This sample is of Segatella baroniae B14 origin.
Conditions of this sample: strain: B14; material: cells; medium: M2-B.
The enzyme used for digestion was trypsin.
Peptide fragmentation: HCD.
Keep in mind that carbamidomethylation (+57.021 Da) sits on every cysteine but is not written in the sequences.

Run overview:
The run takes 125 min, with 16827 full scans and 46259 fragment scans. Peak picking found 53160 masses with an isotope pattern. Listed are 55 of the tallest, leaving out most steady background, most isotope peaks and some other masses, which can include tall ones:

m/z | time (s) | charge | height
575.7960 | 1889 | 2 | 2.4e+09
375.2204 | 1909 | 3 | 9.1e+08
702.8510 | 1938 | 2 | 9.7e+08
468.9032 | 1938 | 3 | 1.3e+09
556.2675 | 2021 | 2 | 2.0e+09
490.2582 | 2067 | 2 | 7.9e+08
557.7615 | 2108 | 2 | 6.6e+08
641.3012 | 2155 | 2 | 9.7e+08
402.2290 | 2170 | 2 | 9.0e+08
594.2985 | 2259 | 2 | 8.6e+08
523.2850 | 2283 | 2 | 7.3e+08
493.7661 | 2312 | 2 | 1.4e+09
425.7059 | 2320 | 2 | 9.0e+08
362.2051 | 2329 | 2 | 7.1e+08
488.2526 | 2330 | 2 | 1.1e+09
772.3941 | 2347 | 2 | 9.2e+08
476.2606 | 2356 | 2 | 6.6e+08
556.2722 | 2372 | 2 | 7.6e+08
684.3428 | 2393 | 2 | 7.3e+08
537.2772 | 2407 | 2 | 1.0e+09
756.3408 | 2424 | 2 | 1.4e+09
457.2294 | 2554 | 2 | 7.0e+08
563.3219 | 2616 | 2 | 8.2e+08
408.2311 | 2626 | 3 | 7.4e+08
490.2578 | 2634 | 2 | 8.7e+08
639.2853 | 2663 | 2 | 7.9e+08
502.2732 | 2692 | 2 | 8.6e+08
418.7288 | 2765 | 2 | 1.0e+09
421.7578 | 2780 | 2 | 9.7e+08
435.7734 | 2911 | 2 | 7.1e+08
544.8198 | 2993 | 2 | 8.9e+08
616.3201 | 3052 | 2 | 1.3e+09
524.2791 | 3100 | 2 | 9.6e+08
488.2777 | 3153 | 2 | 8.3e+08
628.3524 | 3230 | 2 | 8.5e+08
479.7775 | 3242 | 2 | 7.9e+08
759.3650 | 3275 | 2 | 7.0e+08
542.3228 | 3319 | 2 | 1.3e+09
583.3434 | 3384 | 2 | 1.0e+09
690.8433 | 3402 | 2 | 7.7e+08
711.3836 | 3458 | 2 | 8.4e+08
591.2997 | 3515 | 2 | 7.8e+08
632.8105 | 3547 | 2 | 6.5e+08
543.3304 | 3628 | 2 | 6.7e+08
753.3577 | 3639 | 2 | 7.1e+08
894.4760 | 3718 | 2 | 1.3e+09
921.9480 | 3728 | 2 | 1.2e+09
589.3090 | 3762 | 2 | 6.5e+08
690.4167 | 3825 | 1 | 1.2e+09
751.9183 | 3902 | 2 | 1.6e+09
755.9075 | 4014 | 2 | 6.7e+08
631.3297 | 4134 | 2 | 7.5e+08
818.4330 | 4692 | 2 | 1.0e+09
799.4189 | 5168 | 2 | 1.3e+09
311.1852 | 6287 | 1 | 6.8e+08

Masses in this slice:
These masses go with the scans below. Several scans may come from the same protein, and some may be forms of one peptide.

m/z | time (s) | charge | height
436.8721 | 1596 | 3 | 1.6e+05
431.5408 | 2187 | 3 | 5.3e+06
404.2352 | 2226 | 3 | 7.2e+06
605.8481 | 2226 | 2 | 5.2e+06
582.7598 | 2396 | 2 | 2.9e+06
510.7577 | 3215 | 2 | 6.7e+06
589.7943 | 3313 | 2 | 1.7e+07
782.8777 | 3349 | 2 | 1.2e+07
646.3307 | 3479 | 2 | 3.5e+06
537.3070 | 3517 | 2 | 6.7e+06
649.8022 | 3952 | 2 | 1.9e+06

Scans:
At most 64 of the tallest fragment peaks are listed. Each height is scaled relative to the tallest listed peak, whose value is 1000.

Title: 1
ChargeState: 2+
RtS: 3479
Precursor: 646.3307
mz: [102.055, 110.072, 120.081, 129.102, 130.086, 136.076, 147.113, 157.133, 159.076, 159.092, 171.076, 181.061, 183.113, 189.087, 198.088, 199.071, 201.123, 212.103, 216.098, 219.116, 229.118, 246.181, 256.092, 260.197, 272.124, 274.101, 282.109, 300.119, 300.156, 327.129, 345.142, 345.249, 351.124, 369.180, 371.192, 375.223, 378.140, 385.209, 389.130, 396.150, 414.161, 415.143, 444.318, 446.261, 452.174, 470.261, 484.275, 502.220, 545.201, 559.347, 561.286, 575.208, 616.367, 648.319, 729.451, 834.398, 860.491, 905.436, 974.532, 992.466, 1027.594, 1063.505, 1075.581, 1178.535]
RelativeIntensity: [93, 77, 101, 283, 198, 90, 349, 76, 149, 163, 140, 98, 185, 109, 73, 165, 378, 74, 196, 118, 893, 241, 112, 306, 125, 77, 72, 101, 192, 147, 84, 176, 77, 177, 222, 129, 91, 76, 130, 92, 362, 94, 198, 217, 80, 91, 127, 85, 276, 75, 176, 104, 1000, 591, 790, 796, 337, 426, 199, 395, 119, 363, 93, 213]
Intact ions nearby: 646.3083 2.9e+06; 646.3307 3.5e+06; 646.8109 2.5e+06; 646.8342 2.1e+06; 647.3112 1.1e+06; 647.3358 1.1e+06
Peak assignments: y1 (147.113) | y2 (246.181) | y3 (345.249) | y4 (444.318) | y5 (559.347) | y6 (616.367) | y7 (729.451) | y8 (860.491) | y9 (974.532) | y10 (1075.581) | y1-18 (129.102) | y1-17 (130.086) | b2-18 (199.071) | b3-18 (300.119) | b4-18 (414.161) | b4-17 (415.143) | b5-18 (545.201) | a1 (102.055) | a2 (189.087) | GDV internal (272.124) | GDVV internal (371.192) | LGDV internal (385.209)
Possible sequences: {"ESTNMLGDVVVK": "99%"}
Protein: TonB-dependent receptor domain protein (PBR_2767, D8DZ54, Segatella baroniae)
Likely co-fragmented peptide: LDASAWSDADLK (2+, m/z 646.31): b2 (229.118) | y2 (260.197) | b3 (300.156) | y3 (375.223) | y4 (446.261) | y5 (561.286) | y6 (648.319) | y7 (834.398) | y8 (905.436) | y9 (992.466) | y10 (1063.505) | y11 (1178.535)

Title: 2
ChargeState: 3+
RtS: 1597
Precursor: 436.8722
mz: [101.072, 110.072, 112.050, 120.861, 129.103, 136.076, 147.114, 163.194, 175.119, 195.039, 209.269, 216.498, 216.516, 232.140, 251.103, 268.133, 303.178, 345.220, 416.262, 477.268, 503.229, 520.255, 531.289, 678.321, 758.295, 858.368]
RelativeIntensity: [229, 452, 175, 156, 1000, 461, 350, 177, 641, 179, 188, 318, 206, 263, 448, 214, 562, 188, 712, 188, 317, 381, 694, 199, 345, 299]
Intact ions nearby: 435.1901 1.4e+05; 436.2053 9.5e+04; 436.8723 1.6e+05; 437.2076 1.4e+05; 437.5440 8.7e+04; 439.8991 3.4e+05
Peak assignments: y1 (175.119) | y2 (303.178) | y3 (416.262) | y4 (531.289) | y5 (678.321) | b4 (503.229) | imm. Q (101.072)
Possible sequences: {"KMQDQM(ox)DLQR": "98%"}
Protein: TonB-dependent receptor domain protein (PBR_2767, D8DZ54, Segatella baroniae)

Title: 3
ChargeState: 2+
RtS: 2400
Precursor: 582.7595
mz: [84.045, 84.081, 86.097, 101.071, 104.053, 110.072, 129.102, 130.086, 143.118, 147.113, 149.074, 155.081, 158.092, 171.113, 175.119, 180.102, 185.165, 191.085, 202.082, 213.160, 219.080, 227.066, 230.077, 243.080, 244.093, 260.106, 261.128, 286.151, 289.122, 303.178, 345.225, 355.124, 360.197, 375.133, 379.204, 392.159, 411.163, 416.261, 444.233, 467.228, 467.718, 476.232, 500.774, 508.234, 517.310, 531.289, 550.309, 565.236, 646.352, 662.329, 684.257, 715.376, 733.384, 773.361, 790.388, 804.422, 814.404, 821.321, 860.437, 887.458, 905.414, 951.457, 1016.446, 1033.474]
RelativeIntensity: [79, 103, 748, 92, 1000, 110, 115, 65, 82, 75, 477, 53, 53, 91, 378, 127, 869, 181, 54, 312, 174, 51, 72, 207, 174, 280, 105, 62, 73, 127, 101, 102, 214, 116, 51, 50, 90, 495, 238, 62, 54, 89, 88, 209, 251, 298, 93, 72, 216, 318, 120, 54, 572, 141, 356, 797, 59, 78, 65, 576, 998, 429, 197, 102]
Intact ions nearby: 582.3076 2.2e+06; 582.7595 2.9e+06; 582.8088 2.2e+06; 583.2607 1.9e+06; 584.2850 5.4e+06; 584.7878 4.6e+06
Relative to scan 2, the neutral mass is about 144.09 Da lighter. Recurring here: that scan's y1, y2, y3 and y4.
Peak assignments: y1 (175.119) | y2 (303.178) | y3 (416.261) | y4 (531.289) | y5 (662.329) | y6 (790.388) | y7 (905.414) | y8 (1033.474) | b2 (260.106) | b3 (375.133) | y1-17 (158.092) | y2-17 (286.151) | y6-17 (773.361) | y8-17 (1016.446) | y8-18^2 (508.234) | b2-17 (243.080) | QD internal (244.093) | imm. Q-17 (84.045) | imm. L/I (86.097) | imm. Q (101.071) | imm. M (104.053)
Possible sequences: {"MQDQMDLQR": "99%"}
Protein: TonB-dependent receptor domain protein (PBR_2767, D8DZ54, Segatella baroniae)
Likely co-fragmented peptide: VIM(ox)ASETAGIR (2+, m/z 582.31): b2 (213.160) | y3 (345.225) | b3 (360.197) | y5 (517.310) | y6 (646.352) | y7 (733.384) | y8 (804.422) | y9 (951.457)

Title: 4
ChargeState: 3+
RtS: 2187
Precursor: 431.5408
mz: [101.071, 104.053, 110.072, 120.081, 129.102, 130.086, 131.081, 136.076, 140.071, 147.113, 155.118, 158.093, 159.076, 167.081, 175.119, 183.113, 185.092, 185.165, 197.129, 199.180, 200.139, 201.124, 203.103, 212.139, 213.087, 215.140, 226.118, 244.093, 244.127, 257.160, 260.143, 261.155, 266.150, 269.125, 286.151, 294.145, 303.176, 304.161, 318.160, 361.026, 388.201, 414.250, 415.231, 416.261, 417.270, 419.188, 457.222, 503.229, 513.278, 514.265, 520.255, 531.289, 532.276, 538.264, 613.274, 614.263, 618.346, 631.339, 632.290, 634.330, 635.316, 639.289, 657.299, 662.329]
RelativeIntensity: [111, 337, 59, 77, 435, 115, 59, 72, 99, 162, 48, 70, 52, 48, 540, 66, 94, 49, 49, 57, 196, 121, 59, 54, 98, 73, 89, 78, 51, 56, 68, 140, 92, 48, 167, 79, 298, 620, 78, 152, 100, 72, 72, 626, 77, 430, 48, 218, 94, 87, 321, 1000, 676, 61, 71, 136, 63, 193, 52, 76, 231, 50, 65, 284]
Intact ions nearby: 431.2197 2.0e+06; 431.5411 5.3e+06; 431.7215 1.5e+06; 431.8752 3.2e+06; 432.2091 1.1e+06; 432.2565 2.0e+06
Compared with scan 2, the neutral mass is about 15.99 Da lighter. The peaks in common include that scan's b4, y1, y2, y3 and y4. Shifted by that mass: that scan's y5 to 662.329.
Peak assignments: y1 (175.119) | y2 (303.176) | y3 (416.261) | y4 (531.289) | y4^2 (266.150) | y5 (662.329) | b2 (260.143) | b3 (388.201) | b4 (503.229) | y1-17 (158.093) | y2-17 (286.151) | y4-18 (513.278) | y4-17 (514.265) | b5-18 (613.274) | b5-17 (614.263) | QD internal (244.093) | imm. Q (101.071) | imm. M (104.053)
Possible sequences: {"KMQDQMDLQR": "99%"}
Protein: TonB-dependent receptor domain protein (PBR_2767, D8DZ54, Segatella baroniae)

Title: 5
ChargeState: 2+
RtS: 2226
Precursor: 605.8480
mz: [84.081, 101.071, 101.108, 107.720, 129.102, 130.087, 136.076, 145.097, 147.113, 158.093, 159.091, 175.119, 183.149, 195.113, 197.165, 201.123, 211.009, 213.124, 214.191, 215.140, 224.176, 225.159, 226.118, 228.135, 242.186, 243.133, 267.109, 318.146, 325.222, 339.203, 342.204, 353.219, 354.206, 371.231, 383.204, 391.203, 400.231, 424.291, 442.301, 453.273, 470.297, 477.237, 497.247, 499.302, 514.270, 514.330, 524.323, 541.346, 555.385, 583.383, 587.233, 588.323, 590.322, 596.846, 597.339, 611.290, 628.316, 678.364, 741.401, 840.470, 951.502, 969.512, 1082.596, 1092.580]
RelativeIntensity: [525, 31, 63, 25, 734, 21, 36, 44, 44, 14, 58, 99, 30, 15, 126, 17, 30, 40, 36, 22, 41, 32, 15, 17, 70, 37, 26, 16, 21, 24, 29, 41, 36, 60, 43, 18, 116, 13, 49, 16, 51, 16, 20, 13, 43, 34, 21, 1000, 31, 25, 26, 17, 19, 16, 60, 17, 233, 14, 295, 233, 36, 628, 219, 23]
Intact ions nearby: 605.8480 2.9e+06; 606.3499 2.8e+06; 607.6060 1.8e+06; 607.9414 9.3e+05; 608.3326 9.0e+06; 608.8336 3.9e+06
Peak assignments: y1 (175.119) | y4 (400.231) | y5 (514.270) | y6 (628.316) | y7 (741.401) | y8 (840.470) | y9 (969.512) | y10 (1082.596) | b2 (242.186) | b3 (371.231) | b4 (470.297) | b5 (583.383) | y1-17 (158.093) | y4-17 (383.204) | y5-17 (497.247) | y6-17 (611.290) | y9-18 (951.502) | b2-18 (224.176) | b2-17 (225.159) | b3-18 (353.219) | b3-17 (354.206) | b4-17 (453.273) | a1 (101.108) | a2 (214.191) | a4 (442.301) | a5 (555.385) | precursor-18^2 (596.846) | precursor-17^2 (597.339) | IE-28 internal (215.140) | PGA internal (226.118) | IN internal (228.135) | IE internal (243.133) | IEV internal (342.204) | imm. K-17 (84.081)
Possible sequences: {"KIEVINNPGAR": "99%"}
Protein: TonB-dependent receptor domain protein (PBR_2767, D8DZ54, Segatella baroniae)

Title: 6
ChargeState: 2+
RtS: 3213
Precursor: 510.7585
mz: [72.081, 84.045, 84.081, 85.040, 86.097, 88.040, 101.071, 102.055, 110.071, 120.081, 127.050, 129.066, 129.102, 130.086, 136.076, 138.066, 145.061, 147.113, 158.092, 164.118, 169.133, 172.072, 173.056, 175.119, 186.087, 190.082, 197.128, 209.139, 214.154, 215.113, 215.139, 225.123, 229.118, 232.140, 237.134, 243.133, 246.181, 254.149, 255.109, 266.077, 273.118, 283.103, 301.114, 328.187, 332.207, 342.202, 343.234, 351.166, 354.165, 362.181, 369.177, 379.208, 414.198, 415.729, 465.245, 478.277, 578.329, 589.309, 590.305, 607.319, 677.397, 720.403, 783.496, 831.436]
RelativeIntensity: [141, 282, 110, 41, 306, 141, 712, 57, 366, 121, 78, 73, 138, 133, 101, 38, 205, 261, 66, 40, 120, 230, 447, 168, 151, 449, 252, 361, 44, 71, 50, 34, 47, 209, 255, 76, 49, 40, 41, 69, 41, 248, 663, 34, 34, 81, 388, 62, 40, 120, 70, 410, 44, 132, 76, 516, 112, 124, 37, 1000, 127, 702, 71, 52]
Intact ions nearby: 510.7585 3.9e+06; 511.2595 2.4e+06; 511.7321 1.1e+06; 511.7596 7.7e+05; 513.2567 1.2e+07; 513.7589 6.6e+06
Peak assignments: y1 (175.119) | y2 (232.140) | y3 (379.208) | y4 (478.277) | y5 (607.319) | y6 (720.403) | b2 (173.056) | b3 (301.114) | b4 (414.198) | y1-17 (158.092) | y2-17 (215.113) | y3-17 (362.181) | y5-18 (589.309) | y7-17 (831.436) | y7-18^2 (415.729) | b3-18 (283.103) | a1 (88.040) | a2 (145.061) | a3 (273.118) | GQ internal (186.087) | IE-28 internal (215.139) | IE-18 internal (225.123) | EV internal (229.118) | IE internal (243.133) | IEV internal (342.202) | imm. V (72.081) | imm. E-18 (84.045) | imm. L/I (86.097) | imm. Q (101.071) | imm. E (102.055) | imm. F (120.081)
Possible sequences: {"DGQIEVFGR": "99%"}
Protein: TonB-dependent receptor domain protein (PBR_2767, D8DZ54, Segatella baroniae)
Likely co-fragmented peptide: HVIDLVPVK (2+, m/z 510.31): y1 (147.113) | b2 (237.134) | y2 (246.181) | y3 (343.234) | b4 (465.245) | b5 (578.329) | b6 (677.397) | y7 (783.496)

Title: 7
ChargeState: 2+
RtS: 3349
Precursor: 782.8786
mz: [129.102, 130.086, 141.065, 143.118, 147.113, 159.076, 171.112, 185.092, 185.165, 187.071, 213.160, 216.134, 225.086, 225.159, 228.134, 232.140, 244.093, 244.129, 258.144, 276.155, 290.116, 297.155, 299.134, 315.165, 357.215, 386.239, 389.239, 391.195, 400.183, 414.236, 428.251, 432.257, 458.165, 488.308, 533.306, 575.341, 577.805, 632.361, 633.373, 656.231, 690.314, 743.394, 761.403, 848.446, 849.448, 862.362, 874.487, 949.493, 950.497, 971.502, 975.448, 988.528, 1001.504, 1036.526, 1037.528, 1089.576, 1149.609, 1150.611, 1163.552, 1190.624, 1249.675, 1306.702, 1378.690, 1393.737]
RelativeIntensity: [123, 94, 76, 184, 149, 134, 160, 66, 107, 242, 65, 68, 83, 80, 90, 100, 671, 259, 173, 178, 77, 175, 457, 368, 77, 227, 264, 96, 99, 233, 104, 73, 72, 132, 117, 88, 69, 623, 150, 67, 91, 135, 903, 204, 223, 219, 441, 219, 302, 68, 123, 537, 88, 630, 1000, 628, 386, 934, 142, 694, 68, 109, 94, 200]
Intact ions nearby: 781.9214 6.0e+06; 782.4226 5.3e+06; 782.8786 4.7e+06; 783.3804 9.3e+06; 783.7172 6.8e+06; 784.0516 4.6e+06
Peak assignments: y1 (147.113) | y2 (276.155) | y3 (389.239) | y4 (488.308) | y5 (575.341) | y6 (632.361) | y7 (761.403) | y8 (874.487) | y9 (988.528) | y10 (1089.576) | y11 (1190.624) | y13 (1378.690) | b2 (187.071) | b3 (244.093) | y1-18 (129.102) | y1-17 (130.086) | y2-18 (258.144) | y7-18 (743.394) | y9-17 (971.502) | b5-18 (458.165) | a2 (159.076) | VL-28 internal (185.165) | VL internal (213.160) | NI internal (228.134) | GSV internal (244.129) | GMT internal (290.116) | GSVL internal (357.215)
Possible sequences: {"GEGMTTNIEGSVLEK": "99%"}
Protein: TonB-dependent receptor domain protein (PBR_2767, D8DZ54, Segatella baroniae)
Likely co-fragmented peptide: AVSGVISTSEVTGVTR (2+, m/z 781.92): b2 (171.112) | b4 (315.165) | b5 (414.236) | y4 (432.257) | y5 (533.306) | y8 (848.446) | y9 (949.493) | y10 (1036.526) | y11 (1149.609)

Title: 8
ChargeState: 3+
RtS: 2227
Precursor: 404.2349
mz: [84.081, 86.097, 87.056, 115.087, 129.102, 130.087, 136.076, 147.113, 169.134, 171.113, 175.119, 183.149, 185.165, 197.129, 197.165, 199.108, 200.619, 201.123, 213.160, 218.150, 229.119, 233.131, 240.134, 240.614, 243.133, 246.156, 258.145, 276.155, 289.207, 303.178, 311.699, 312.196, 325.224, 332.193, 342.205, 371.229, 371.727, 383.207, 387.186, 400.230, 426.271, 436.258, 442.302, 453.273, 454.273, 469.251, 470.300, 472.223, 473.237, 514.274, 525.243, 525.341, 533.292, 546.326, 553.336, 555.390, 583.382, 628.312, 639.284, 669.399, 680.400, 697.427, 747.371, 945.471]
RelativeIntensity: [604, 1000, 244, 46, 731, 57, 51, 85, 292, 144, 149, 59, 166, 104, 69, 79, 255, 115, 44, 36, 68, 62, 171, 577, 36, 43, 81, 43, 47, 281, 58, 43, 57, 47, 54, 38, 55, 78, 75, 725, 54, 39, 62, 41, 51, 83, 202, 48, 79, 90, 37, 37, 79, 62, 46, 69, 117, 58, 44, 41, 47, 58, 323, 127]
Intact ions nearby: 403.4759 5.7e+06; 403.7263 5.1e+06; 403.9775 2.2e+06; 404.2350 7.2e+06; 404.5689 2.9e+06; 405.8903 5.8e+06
Same neutral mass as scan 5, at another charge and at about the same time. Recurring here: scan 5's b3, b4, b5, y1, y4, y5 and y6.
Peak assignments: y1 (175.119) | y2 (246.156) | y3 (303.178) | y4 (400.230) | y4^2 (200.619) | y5 (514.274) | y6 (628.312) | b3 (371.229) | b4 (470.300) | b5 (583.382) | b6 (697.427) | y4-17 (383.207) | y10-17^2 (533.292) | b4-17 (453.273) | b6-17 (680.400) | a4 (442.302) | a5 (555.390) | IEV internal (342.205) | imm. K-17 (84.081) | imm. L/I (86.097) | imm. N (87.056)
Possible sequences: {"KIEVINNPGAR": "98%"}
Protein: TonB-dependent receptor domain protein (PBR_2767, D8DZ54, Segatella baroniae)

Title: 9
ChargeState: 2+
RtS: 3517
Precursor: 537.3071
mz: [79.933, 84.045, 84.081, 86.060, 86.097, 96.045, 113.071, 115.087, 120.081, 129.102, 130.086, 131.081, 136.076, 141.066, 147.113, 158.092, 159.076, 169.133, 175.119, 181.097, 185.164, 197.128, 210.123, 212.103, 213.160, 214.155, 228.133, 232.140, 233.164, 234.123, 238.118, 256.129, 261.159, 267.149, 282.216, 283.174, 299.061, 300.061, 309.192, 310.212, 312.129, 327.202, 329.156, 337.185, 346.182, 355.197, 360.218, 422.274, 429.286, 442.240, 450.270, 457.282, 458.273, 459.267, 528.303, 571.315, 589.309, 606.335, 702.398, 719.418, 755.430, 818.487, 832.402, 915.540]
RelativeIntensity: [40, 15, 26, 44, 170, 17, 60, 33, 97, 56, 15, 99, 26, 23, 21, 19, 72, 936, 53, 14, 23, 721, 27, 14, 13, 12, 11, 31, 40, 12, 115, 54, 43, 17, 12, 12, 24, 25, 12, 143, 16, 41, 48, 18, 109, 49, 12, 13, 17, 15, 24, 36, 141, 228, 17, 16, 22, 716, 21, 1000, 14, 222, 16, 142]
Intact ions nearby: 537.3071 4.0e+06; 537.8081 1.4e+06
Peak assignments: y1 (175.119) | y2 (232.140) | y3 (346.182) | y4 (459.267) | y5 (606.335) | y6 (719.418) | y7 (818.487) | y8 (915.540) | y8^2 (458.273) | b2 (159.076) | b3 (256.129) | b4 (355.197) | y1-17 (158.092) | y3-17 (329.156) | y4-17 (442.240) | y5-17 (589.309) | y6-17 (702.398) | b2-18 (141.066) | b3-18 (238.118) | b4-18 (337.185) | b5-18 (450.270) | a2 (131.081) | a3 (228.133) | a4 (327.202) | precursor-18^2 (528.303) | PV-28 internal (169.133) | VI-28 internal (185.164) | PV internal (197.128) | VI internal (213.160) | IF-28 internal (233.164) | IF internal (261.159) | PVI internal (310.212) | PVIF internal (457.282) | imm. L/I (86.097) | imm. F (120.081)
Possible sequences: {"GTPVIFINGR": "99%"}
Protein: TonB-dependent receptor domain protein (PBR_2767, D8DZ54, Segatella baroniae)

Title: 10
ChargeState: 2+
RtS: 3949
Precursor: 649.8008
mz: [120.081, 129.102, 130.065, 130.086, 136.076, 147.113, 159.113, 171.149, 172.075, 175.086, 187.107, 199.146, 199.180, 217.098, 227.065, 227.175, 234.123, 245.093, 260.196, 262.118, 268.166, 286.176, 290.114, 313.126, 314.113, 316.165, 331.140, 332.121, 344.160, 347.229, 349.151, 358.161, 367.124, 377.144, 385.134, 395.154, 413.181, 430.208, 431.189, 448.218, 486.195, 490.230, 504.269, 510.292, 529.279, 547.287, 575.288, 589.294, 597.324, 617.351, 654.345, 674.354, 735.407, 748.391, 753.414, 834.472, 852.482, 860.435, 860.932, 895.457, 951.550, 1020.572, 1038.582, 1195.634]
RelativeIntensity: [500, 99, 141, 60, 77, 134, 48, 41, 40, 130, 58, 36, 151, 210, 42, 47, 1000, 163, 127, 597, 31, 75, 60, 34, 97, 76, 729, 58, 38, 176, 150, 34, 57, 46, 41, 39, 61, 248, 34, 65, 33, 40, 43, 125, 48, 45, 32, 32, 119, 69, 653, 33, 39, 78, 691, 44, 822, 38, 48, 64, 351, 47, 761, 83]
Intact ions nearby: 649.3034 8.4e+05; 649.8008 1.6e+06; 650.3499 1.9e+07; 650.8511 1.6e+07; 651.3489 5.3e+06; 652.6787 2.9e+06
Peak assignments: y1 (147.113) | y2 (260.196) | y4 (504.269) | y5 (617.351) | y6 (748.391) | y7 (895.457) | y1-18 (129.102) | y1-17 (130.086) | b2-18 (227.065) | b4-18 (385.134) | imm. F (120.081)
Possible sequences: {"EDGTFMLEDIK picked at isotope +1": "90%"}
Protein: TonB-dependent receptor domain protein (PBR_2767, D8DZ54, Segatella baroniae)

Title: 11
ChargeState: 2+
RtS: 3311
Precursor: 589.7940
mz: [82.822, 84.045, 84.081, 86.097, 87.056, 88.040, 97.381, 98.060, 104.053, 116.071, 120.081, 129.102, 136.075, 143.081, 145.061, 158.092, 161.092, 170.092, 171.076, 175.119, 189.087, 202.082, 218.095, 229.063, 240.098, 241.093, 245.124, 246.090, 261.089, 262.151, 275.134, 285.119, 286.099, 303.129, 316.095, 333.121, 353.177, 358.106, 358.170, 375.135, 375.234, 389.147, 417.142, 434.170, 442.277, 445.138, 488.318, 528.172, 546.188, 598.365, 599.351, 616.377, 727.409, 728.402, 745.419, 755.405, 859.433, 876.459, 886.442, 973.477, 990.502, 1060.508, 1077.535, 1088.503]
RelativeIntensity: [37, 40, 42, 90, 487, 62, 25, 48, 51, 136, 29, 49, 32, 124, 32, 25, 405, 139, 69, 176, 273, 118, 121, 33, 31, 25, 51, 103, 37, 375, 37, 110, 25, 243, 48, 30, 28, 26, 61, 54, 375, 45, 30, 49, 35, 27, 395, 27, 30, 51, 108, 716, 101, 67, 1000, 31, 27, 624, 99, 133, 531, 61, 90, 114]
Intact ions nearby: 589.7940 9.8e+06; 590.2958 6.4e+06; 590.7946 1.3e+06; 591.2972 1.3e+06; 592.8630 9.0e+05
Peak assignments: y1 (175.119) | y2 (262.151) | y3 (375.234) | y4 (488.318) | y5 (616.377) | y6 (745.419) | y7 (876.459) | y8 (990.502) | y9 (1077.535) | b2 (189.087) | b3 (303.129) | b4 (434.170) | y1-17 (158.092) | y2-17 (245.124) | y5-18 (598.365) | y5-17 (599.351) | y6-18 (727.409) | y7-17 (859.433) | y8-17 (973.477) | y9-17 (1060.508) | b2-18 (171.076) | b3-18 (285.119) | b3-17 (286.099) | b4-17 (417.142) | b5-17 (546.188) | a2 (161.092) | a3 (275.134) | SN internal (202.082) | NM-28 internal (218.095) | NM internal (246.090) | ME internal (261.089) | SNM internal (333.121) | NME internal (375.135) | MEQ internal (389.147) | imm. E-18 (84.045) | imm. L/I (86.097) | imm. N (87.056) | imm. M (104.053)
Possible sequences: {"TSNMEQLLSR": "99%"}
Protein: TonB-dependent receptor domain protein (PBR_2767, D8DZ54, Segatella baroniae)

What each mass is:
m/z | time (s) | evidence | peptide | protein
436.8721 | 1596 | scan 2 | KMQDQM(ox)DLQR | TonB-dependent receptor domain protein (D8DZ54)
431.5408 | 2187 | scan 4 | KMQDQMDLQR | TonB-dependent receptor domain protein (D8DZ54)
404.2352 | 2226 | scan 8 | KIEVINNPGAR | TonB-dependent receptor domain protein (D8DZ54)
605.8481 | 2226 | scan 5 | KIEVINNPGAR | TonB-dependent receptor domain protein (D8DZ54)
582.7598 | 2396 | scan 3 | MQDQMDLQR | TonB-dependent receptor domain protein (D8DZ54)
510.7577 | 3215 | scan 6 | DGQIEVFGR | TonB-dependent receptor domain protein (D8DZ54)
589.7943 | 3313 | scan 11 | TSNMEQLLSR | TonB-dependent receptor domain protein (D8DZ54)
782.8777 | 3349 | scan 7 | GEGMTTNIEGSVLEK | TonB-dependent receptor domain protein (D8DZ54)
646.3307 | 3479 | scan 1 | ESTNMLGDVVVK | TonB-dependent receptor domain protein (D8DZ54)
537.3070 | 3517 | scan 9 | GTPVIFINGR | TonB-dependent receptor domain protein (D8DZ54)
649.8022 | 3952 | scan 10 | EDGTFMLEDIK picked at isotope +1 | TonB-dependent receptor domain protein (D8DZ54)

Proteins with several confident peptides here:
- Scans 1, 2, 3, 4, 5, 6, 7, 8, 9, 10 and 11: 9 peptides of TonB-dependent receptor domain protein (PBR_2767, D8DZ54, Segatella baroniae). These scans cover residues 40-50, 81-92, 102-126, 134-162 and 170-180 of its 757 residues.